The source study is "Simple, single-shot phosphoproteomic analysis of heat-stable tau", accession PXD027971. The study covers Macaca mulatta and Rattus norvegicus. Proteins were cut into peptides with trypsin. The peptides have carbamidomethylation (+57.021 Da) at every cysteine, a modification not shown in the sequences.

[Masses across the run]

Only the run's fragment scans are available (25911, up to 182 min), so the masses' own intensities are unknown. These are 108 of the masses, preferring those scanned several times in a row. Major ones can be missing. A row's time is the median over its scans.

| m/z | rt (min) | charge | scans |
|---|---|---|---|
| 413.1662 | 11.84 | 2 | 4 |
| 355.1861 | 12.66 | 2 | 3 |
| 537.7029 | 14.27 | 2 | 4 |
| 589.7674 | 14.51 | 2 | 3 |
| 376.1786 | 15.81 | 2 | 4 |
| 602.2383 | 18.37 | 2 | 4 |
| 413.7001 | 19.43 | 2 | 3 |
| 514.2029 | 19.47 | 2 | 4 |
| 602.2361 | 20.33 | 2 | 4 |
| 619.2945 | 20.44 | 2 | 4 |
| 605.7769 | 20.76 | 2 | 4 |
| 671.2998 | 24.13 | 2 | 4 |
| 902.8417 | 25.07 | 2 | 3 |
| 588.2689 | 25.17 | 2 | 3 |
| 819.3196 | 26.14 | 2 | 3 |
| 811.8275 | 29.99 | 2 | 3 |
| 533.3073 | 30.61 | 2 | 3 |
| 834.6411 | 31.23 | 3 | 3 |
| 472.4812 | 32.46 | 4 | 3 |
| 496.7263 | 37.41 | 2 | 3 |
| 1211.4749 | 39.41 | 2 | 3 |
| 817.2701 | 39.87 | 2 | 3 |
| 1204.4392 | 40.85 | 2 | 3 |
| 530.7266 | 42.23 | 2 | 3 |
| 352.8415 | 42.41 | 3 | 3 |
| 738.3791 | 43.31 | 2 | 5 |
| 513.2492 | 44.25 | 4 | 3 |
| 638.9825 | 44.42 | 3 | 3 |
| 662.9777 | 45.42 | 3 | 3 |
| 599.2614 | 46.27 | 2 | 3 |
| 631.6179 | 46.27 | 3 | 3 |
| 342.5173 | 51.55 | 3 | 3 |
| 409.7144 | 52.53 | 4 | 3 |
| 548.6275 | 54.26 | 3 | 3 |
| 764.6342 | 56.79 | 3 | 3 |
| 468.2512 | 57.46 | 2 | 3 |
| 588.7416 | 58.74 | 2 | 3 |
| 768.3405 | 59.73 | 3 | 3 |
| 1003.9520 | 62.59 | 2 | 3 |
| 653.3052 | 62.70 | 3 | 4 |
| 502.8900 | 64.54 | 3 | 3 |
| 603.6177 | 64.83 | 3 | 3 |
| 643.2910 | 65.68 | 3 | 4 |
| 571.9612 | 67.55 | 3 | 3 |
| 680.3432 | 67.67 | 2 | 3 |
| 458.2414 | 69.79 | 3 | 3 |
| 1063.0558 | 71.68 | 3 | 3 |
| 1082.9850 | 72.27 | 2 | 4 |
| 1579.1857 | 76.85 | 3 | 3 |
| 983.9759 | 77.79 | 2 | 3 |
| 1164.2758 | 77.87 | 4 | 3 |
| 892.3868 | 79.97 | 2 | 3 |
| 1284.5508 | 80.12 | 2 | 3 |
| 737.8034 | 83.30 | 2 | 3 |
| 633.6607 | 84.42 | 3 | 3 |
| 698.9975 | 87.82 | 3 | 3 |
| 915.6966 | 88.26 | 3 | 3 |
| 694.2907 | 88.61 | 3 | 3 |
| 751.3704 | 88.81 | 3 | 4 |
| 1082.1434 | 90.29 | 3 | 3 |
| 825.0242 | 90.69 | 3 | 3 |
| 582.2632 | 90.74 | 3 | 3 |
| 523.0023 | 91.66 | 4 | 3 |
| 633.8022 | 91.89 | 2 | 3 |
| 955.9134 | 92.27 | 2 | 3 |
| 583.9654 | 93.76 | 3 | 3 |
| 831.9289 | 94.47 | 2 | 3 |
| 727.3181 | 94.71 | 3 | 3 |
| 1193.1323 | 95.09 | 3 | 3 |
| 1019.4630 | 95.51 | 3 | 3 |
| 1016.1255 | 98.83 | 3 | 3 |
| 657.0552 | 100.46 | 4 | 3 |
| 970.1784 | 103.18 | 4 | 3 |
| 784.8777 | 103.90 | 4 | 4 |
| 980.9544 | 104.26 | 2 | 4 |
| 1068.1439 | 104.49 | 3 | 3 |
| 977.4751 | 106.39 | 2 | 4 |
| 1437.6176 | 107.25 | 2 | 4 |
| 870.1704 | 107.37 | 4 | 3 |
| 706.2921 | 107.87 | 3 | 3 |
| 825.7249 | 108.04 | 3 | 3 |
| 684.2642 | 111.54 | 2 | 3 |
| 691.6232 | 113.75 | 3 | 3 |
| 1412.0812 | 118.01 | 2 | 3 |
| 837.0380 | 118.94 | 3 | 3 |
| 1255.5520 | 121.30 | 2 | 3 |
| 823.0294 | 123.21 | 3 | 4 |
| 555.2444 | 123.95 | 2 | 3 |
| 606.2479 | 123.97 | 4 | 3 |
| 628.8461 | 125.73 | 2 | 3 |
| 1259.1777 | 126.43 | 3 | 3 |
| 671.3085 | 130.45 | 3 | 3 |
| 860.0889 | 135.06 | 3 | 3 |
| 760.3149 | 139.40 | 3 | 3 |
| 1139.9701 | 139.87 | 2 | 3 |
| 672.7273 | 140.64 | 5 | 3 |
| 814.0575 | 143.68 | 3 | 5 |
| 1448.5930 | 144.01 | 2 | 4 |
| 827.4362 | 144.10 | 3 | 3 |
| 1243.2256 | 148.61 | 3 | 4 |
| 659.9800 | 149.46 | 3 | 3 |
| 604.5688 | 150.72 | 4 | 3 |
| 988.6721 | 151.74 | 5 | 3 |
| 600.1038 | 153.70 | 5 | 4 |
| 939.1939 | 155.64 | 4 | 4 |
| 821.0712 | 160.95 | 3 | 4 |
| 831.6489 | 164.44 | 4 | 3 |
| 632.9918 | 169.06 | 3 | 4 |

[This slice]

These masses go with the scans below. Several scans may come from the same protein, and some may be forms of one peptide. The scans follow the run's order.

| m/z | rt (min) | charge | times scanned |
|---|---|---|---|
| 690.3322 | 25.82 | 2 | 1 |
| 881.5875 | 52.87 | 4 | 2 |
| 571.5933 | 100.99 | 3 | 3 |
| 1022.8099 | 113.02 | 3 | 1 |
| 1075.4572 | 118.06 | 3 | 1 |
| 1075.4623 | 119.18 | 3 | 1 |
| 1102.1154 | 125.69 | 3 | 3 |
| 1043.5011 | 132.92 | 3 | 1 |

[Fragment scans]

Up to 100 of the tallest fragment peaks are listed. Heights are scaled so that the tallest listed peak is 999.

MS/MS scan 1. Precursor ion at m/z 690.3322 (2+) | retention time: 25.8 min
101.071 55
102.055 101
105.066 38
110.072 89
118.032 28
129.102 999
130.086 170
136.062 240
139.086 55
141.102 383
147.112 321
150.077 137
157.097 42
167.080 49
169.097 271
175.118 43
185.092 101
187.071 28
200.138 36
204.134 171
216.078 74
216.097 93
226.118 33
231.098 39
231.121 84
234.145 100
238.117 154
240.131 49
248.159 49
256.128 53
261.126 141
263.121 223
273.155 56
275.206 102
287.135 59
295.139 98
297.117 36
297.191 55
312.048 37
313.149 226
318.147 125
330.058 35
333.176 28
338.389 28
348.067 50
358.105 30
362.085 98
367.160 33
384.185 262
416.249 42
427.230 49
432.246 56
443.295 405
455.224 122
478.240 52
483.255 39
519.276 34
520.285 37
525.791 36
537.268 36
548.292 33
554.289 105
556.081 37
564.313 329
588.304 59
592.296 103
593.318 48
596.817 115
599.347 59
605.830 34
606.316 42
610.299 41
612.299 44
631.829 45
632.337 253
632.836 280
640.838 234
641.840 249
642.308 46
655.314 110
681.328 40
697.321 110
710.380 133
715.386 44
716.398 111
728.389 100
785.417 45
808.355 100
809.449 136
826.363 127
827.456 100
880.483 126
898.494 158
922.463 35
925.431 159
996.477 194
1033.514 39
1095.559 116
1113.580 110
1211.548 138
Assignments: y1 +K 147.11; y2 +K 275.21; y4 +PA 443.30; y5 +S(+79.97) 610.30; y6 +S 697.32; y7 +E 826.36; y8 +V 925.43; y9 +A 996.48; y11 +SQ 1211.55; b2 +AP 169.10; b3 +S 256.13; b4 +Q 384.19; b5 +A 455.22; b6 +V 554.29; y1-H2O 129.10; y1-NH3 130.09; y6-H3PO4 599.35; y7-H3PO4 728.39; y7-H2O 808.36; y8-H3PO4 827.46; y9-H3PO4 898.49; y11-H3PO4 1113.58; y12-H3PO4++ 605.83; b3-H2O 238.12; b4-NH3 367.16; b6-NH3 537.27; a2 141.10; a5 427.23; precursor-H2O++ 681.33; internal-SQA 287.14; internal-PSQ-H2O 295.14; internal-PAK 297.19; internal-PSQ 313.15; internal-PSQAV 483.26; internal-PSQAVE 612.30; imm Q 101.07; imm E 102.06
Proposed peptides: {"APSQAVESS(+79.97)PAKK": "98%"}
From: RALBP1 associated Eps domain containing 2 (REPS2, F7CLI2)

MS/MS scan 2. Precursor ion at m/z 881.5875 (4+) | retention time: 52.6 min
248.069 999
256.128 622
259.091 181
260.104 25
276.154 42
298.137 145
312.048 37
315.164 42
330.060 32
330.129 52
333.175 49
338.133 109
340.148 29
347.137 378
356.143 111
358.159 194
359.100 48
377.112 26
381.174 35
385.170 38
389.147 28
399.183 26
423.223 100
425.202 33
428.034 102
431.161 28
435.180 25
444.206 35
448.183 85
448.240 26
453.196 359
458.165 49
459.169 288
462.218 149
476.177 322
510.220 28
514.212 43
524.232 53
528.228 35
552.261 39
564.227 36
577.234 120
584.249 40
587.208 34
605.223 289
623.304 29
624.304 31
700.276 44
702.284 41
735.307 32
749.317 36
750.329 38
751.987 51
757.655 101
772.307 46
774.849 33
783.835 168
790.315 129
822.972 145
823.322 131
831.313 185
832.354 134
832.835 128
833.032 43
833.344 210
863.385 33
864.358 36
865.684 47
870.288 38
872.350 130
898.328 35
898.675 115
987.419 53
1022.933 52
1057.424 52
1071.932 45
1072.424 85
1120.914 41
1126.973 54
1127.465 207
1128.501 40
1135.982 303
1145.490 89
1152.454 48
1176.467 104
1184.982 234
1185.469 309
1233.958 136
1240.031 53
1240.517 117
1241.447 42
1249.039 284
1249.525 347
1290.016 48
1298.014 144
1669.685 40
Assignments: y3 +EGK 333.18; y4 +E 462.22; y21++ 1120.91; y23++ +PE 1233.96; y23+++ 822.97; b2 +SC 248.07; b3 +V 347.14; b4 +E 476.18; b5 +E 605.22; b7 +PE 831.31; y3-H2O 315.16; y4-H2O 444.21; y8-H3PO4 790.32; y8-H2O 870.29; y14-H2O++ 749.32; y21-H3PO4++ 1071.93; y25-H3PO4++ 1298.01; b4-H2O 458.17; b5-H2O 587.21; b21-H2O++ 1152.45; a4 448.18; internal-PEA 298.14; internal-EEP-H2O 338.13; internal-VEE-H2O 340.15; internal-EEP 356.14; internal-VEE 358.16; internal-CVE 389.15; internal-EPEP 453.20; internal-PEPEA 524.23; y21-H3PO4++ M+1 1072.42
Proposed peptides: {"SCVEEPEPEPEAT(+79.97)EGDGDKKGNAEGS(+79.97)SDEEGK": "60%", "SCVEEPEPEPEAT(+79.97)EGDGDKKGNAEGSS(+79.97)DEEGK": "30%"}
From: Heparin binding growth factor (HDGF, H9EWD6)

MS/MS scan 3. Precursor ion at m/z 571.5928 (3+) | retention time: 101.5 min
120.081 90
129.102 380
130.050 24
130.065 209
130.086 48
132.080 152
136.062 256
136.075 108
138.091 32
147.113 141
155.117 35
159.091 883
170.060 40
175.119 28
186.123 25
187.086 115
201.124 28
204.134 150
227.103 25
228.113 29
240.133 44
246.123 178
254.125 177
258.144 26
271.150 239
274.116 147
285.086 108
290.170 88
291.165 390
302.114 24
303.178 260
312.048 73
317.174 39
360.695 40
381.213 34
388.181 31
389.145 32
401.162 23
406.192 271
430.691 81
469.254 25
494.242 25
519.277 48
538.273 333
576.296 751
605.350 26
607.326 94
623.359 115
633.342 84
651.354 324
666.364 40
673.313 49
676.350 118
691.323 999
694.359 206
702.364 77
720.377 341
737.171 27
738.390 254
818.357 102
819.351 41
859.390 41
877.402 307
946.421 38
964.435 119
Assignments: y1 +K 147.11; y2 +G 204.13; y3 +S 291.17; y4 +D 406.19; y5 +L 519.28; y6 +G 576.30; y7 +D 691.32; y8 +W 877.40; y9 +S 964.44; b2 +NR 271.15; b4 +PT 469.25; y1-H2O 129.10; y1-NH3 130.09; y2-H2O 186.12; y4-H2O 388.18; y7-H2O 673.31; y8-H2O 859.39; y8-NH3++ 430.69; y9-H2O 946.42; b2-NH3 254.13; b5-H3PO4 538.27; b6-H3PO4 651.35; b7-H3PO4 738.39; b7-H2O 818.36; internal-IS 201.12; internal-SW-CO 246.12; internal-SW 274.12; internal-WD 302.11; internal-SWD 389.15; internal-DGLD 401.16; imm W 159.09
Proposed peptides: {"NRPTS(+79.97)ISWDGLDSGK": "90%", "NRPT(+79.97)SISWDGLDSGK": "10%"}
From: Phosphatidylethanolamine-binding protein 1 (PEBP1, A0A1D5QFC1)

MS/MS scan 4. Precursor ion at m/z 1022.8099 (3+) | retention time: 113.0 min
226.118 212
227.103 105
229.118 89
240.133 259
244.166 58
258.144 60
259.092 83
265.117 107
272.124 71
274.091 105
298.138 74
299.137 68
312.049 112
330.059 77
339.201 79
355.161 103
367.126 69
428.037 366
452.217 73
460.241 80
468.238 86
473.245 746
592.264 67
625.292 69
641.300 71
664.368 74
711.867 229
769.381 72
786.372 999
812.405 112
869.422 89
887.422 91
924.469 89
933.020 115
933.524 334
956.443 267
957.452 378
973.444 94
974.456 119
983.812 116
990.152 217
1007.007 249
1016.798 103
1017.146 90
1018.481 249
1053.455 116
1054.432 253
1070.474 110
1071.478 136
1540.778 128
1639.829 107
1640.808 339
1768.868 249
Assignments: y5 473.25; y8 +PSE 786.37; y9 +T 887.42; y10 +S(+79.97) 1054.43; b3 +EAA 272.12; b9 957.45; b14 1540.78; b15 +V 1639.83; b16 +E 1768.87; y9-H2O 869.42; y10-H3PO4 956.44; y11-H3PO4 1071.48; b4-H2O 355.16; b5-H2O 468.24; precursor-NH3+++ 1016.80; internal-EP 227.10; internal-EV 229.12; internal-EK-H2O 240.13; internal-EK 258.14
Proposed peptides: {"EAATLEGERPLLMEVEKN(+0.98)S(+79.97)TPSEPGSGR with an M+1 precursor": "70%", "EAATLEGERPLLMEVEKNS(+79.97)TPSEPGSGR with an M+2 precursor": "15%", "EAATLEGERPLLMEVEKNST(+79.97)PSEPGSGR with an M+2 precursor": "5%"}
From: Heparin binding growth factor (HDGF, H9EWD6)

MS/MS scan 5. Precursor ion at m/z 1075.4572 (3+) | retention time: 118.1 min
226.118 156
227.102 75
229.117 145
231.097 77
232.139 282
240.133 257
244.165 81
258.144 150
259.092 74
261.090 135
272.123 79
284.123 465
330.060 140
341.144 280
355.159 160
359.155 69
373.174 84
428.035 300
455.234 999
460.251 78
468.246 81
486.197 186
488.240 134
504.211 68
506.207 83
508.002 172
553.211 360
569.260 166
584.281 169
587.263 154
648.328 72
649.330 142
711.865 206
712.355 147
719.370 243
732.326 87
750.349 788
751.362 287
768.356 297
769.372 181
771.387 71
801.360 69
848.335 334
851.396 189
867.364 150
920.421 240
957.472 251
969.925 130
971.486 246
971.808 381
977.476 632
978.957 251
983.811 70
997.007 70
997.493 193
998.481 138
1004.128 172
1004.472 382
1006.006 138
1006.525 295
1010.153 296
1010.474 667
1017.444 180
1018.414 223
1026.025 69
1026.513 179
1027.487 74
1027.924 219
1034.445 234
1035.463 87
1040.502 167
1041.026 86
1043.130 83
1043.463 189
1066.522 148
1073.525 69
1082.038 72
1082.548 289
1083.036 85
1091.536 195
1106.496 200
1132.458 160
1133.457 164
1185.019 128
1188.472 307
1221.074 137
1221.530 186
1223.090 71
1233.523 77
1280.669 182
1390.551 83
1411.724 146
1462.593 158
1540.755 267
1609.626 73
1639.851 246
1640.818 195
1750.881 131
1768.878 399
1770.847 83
Assignments: y2 +GR 232.14; y5 +PGS(+79.97) 553.21; b3 +EAA 272.12; b4 +T 373.17; b8 801.36; b9 +R 957.47; b12 +PLL 1280.67; b13 +M 1411.72; b14 +E 1540.76; b15 +V 1639.85; b16 +E 1768.88; b18++ +KN 1006.01; y5-H3PO4 455.23; y6-H3PO4 584.28; y8-H3PO4 768.36; y8-H2O 848.34; b4-H2O 355.16; b5-H2O 468.25; b16-H2O 1750.88; b18-H2O++ 997.01; b18-NH3++ 997.49; b19-H3PO4++ 1040.50; internal-EPG 284.12
Proposed peptides: {"EAATLEGERPLLMEVEKNS(+79.97)T(+79.97)PSEPGS(+79.97)GR": "65%", "EAATLEGERPLLMEVEKNS(+79.97)TPS(+79.97)EPGS(+79.97)GR": "15%", "EAATLEGERPLLMEVEKNST(+79.97)PS(+79.97)EPGS(+79.97)GR": "15%"}
From: Heparin binding growth factor (HDGF, H9EWD6)

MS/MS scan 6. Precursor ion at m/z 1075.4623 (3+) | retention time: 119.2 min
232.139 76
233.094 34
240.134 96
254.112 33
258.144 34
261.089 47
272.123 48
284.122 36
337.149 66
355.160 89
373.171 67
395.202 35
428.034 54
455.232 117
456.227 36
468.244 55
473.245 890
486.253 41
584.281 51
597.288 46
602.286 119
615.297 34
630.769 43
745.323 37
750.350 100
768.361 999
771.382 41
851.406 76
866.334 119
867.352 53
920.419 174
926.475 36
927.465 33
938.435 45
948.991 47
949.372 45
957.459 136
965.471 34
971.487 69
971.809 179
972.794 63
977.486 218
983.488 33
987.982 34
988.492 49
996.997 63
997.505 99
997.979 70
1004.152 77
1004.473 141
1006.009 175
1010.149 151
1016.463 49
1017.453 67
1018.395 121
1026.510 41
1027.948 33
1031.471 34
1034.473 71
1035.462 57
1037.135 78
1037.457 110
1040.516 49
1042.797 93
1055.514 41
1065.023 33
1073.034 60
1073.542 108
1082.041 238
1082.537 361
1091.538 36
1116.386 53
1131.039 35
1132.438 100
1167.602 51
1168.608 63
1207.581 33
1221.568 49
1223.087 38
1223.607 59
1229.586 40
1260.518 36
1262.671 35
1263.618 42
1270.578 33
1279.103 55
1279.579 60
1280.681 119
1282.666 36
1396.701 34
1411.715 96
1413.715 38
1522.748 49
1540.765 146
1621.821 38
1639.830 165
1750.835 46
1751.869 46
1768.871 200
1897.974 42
Assignments: y2 +GR 232.14; y5 +PGS 473.25; y6 +E 602.29; y8 +PS(+79.97) 866.33; b3 +EAA 272.12; b4 +T 373.17; b5 +L 486.25; b6 +E 615.30; b9 +GER 957.46; b11 +PL 1167.60; b12 +L 1280.68; b13 +M 1411.72; b14 +E 1540.77; b15 +V 1639.83; b16 +E 1768.87; b17++ +K 948.99; b18++ +N 1006.01; y5-H2O 455.23; y6-H2O 584.28; y8-H3PO4 768.36; y9-H3PO4 949.37; b3-H2O 254.11; b4-H2O 355.16; b5-H2O 468.24; b6-H2O 597.29; b12-H2O 1262.67; b14-H2O 1522.75; b15-H2O 1621.82; b18-H2O++ 997.00; b19-H3PO4++ 1040.52; precursor-H3PO4+++ 1042.80; internal-ME-CO 233.09; internal-EK-H2O 240.13; internal-EK 258.14; internal-ME 261.09; internal-EPG 284.12; b18-H2O++ M+1 997.51; b11 M+1 1168.61
Proposed peptides: {"EAATLEGERPLLMEVEKNS(+79.97)T(+79.97)PS(+79.97)EPGSGR": "98%"}
From: Heparin binding growth factor (HDGF, H9EWD6)

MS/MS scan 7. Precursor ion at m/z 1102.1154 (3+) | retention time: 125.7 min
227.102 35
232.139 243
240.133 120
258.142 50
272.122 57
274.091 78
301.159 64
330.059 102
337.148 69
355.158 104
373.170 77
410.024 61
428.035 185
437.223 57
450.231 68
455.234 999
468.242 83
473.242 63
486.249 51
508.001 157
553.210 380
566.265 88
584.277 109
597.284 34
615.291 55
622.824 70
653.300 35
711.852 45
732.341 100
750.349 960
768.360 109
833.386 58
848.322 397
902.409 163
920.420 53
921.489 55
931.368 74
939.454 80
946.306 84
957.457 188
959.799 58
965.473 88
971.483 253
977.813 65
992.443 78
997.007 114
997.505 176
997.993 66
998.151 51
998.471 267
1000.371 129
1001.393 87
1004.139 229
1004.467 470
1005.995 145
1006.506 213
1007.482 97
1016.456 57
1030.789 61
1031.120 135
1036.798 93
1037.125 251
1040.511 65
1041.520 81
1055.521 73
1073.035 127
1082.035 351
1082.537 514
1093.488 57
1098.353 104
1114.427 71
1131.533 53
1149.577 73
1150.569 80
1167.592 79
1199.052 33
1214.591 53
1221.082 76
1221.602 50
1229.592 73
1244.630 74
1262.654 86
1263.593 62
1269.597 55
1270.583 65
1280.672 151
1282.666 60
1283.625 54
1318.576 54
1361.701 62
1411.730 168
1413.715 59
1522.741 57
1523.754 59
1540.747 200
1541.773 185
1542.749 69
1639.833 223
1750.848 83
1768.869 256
Against scan 6, this peptide measures about 79.96 Da heavier. Shared peaks include that scan's b11, b12, b13, b14, b15, b16, b18++ and y2. Shifted by that mass: that scan's y5 to 553.21, y8 to 946.31.
Assignments: y2 +GR 232.14; y5 +PGS(+79.97) 553.21; y8 +PS(+79.97)E 946.31; b3 +EAA 272.12; b4 +T 373.17; b5 +L 486.25; b6 +E 615.29; b9 +GER 957.46; b11 +PL 1167.59; b12 +L 1280.67; b13 +M 1411.73; b14 +E 1540.75; b15 +V 1639.83; b16 +E 1768.87; b18++ +KN 1006.00; y3-H3PO4 301.16; y5-H3PO4 455.23; y6-H3PO4 584.28; y8-H3PO4 848.32; b4-H2O 355.16; b5-H2O 468.24; b6-H2O 597.28; b9-H2O 939.45; b11-H2O 1149.58; b11-NH3 1150.57; b12-H2O 1262.65; b14-H2O 1522.74; b14-NH3 1523.75; b16-H2O 1750.85; b18-H2O++ 997.01; b18-NH3++ 997.51; b19-H3PO4++ 1040.51; internal-LMEV 473.24
Proposed peptides: {"EAATLEGERPLLMEVEKNS(+79.97)T(+79.97)PS(+79.97)EPGS(+79.97)GR": "95%"}
From: Heparin binding growth factor (HDGF, H9EWD6)

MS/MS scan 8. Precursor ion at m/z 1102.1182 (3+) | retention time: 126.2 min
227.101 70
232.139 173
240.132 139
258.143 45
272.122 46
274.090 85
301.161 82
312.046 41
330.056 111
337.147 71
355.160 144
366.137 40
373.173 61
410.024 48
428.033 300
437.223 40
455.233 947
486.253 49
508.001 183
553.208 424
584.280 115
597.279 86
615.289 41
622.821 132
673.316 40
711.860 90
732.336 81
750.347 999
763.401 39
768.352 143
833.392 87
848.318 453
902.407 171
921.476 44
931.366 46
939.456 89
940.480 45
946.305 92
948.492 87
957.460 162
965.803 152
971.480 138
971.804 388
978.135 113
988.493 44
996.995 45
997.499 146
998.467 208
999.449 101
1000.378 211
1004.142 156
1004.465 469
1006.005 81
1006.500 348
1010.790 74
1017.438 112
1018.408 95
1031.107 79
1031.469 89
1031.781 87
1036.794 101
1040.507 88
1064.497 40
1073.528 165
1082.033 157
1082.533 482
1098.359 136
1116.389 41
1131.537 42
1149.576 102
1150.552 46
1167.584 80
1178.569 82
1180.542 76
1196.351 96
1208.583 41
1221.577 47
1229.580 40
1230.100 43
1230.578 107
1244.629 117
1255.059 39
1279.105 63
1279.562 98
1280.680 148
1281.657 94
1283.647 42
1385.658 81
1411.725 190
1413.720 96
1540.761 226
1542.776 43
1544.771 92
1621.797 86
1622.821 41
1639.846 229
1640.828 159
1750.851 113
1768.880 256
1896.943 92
Same precursor as scan 7. The peaks in common include scan 7's b13, b14, b15, b16, b18++, y2, y5 and y8.
Assignments: y2 +GR 232.14; y5 +PGS(+79.97) 553.21; y8 +PS(+79.97)E 946.31; b3 +EAA 272.12; b4 +T 373.17; b5 +L 486.25; b6 +E 615.29; b9 +GER 957.46; b11 +PL 1167.58; b12 +L 1280.68; b13 +M 1411.73; b14 +E 1540.76; b15 +V 1639.85; b16 +E 1768.88; b17 +K 1896.94; b18++ +N 1006.01; y3-H3PO4 301.16; y5-H3PO4 455.23; y6-H3PO4 584.28; y8-H3PO4 848.32; y10-H3PO4 1196.35; b4-H2O 355.16; b6-H2O 597.28; b9-H2O 939.46; b11-H2O 1149.58; b11-NH3 1150.55; b15-H2O 1621.80; b15-NH3 1622.82; b16-H2O 1750.85; b17-NH3++ 940.48; b18-H2O++ 997.00; b18-NH3++ 997.50; b19-H3PO4++ 1040.51
Proposed peptides: {"EAATLEGERPLLMEVEKNS(+79.97)T(+79.97)PS(+79.97)EPGS(+79.97)GR": "98%"}
From: Heparin binding growth factor (HDGF, H9EWD6)

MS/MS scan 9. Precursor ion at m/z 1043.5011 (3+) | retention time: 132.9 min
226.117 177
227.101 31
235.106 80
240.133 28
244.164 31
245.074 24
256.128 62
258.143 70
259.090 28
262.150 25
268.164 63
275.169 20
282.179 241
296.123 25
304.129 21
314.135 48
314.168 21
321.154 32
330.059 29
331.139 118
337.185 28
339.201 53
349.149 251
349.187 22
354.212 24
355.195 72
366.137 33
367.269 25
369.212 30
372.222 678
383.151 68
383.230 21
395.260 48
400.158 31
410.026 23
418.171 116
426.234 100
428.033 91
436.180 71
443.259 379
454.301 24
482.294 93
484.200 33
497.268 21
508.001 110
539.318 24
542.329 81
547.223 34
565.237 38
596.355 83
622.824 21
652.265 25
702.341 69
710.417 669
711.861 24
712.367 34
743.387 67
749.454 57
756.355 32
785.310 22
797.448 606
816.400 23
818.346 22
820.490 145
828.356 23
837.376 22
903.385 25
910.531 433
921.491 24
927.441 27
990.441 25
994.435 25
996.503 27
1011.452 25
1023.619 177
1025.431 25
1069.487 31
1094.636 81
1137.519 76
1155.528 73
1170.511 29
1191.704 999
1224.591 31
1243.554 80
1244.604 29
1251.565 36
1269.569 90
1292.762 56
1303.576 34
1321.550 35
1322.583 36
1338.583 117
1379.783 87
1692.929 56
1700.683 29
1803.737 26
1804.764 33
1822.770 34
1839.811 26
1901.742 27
Assignments: y2 +QK 275.17; y3 +P 372.22; y4 +A 443.26; y5 +V 542.33; y7 +PA 710.42; y8 +S 797.45; y9 +L 910.53; y10 +L 1023.62; y12 +PA 1191.70; y12++ 596.36; y13 +T 1292.76; y14 +S 1379.78; y26+++ 927.44; b3 +NSF 349.15; b4 +S 436.18; b7 +FSD 785.31; b10 +EKL 1155.53; b11 +N 1269.57; y2-NH3 258.14; y3-H2O 354.21; y3-NH3 355.20; y4-NH3 426.23; y11-NH3++ 539.32; b3-H2O 331.14; b4-H2O 418.17; b5-H2O 565.24; b6-H2O 652.27; b10-H2O 1137.52; b11-H2O 1251.57; b12-H3PO4 1338.58; b17-H3PO4 1839.81; a3 321.15; internal-PQ 226.12; internal-SF 235.11; internal-DE 245.07; internal-SPA 256.13; internal-PAV 268.16; internal-PAL 282.18; internal-PTD-H2O 296.12; internal-PTD 314.14; internal-PAVA 339.20; internal-LSPA 369.21; internal-TPAL 383.23; internal-PALLS 482.29
Proposed peptides: {"NSFSFSDEKLNS(+79.97)PTDSTPALLSPAVAPQK": "95%"}
From: Regulator of cell cycle (RGCC, F6PM60)

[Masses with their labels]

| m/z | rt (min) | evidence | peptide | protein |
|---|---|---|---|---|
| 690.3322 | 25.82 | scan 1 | APSQAVESS(+79.97)PAKK | REPS2 |
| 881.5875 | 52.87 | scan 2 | SCVEEPEPEPEAT(+79.97)EGDGDKKGNAEGS(+79.97)SDEEGK (site uncertain) | HDGF |
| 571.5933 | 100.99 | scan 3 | NRPTS(+79.97)ISWDGLDSGK (site uncertain) | PEBP1 |
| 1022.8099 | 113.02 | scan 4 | EAATLEGERPLLMEVEKN(+0.98)S(+79.97)TPSEPGSGR with an M+1 precursor (modification uncertain) | HDGF |
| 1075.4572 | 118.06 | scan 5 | EAATLEGERPLLMEVEKNS(+79.97)T(+79.97)PSEPGS(+79.97)GR (site uncertain) | HDGF |
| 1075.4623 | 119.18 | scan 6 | EAATLEGERPLLMEVEKNS(+79.97)T(+79.97)PS(+79.97)EPGSGR | HDGF |
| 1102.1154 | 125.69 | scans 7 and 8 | EAATLEGERPLLMEVEKNS(+79.97)T(+79.97)PS(+79.97)EPGS(+79.97)GR | HDGF |
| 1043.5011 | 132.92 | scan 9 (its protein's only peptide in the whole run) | NSFSFSDEKLNS(+79.97)PTDSTPALLSPAVAPQK | RGCC (rests on one peptide) |

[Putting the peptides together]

- Scans 2, 4, 5, 6, 7 and 8: 2 peptides of Heparin binding growth factor (HDGF, H9EWD6). These scans cover residues 107-138 and 181-208 of its 240 residues.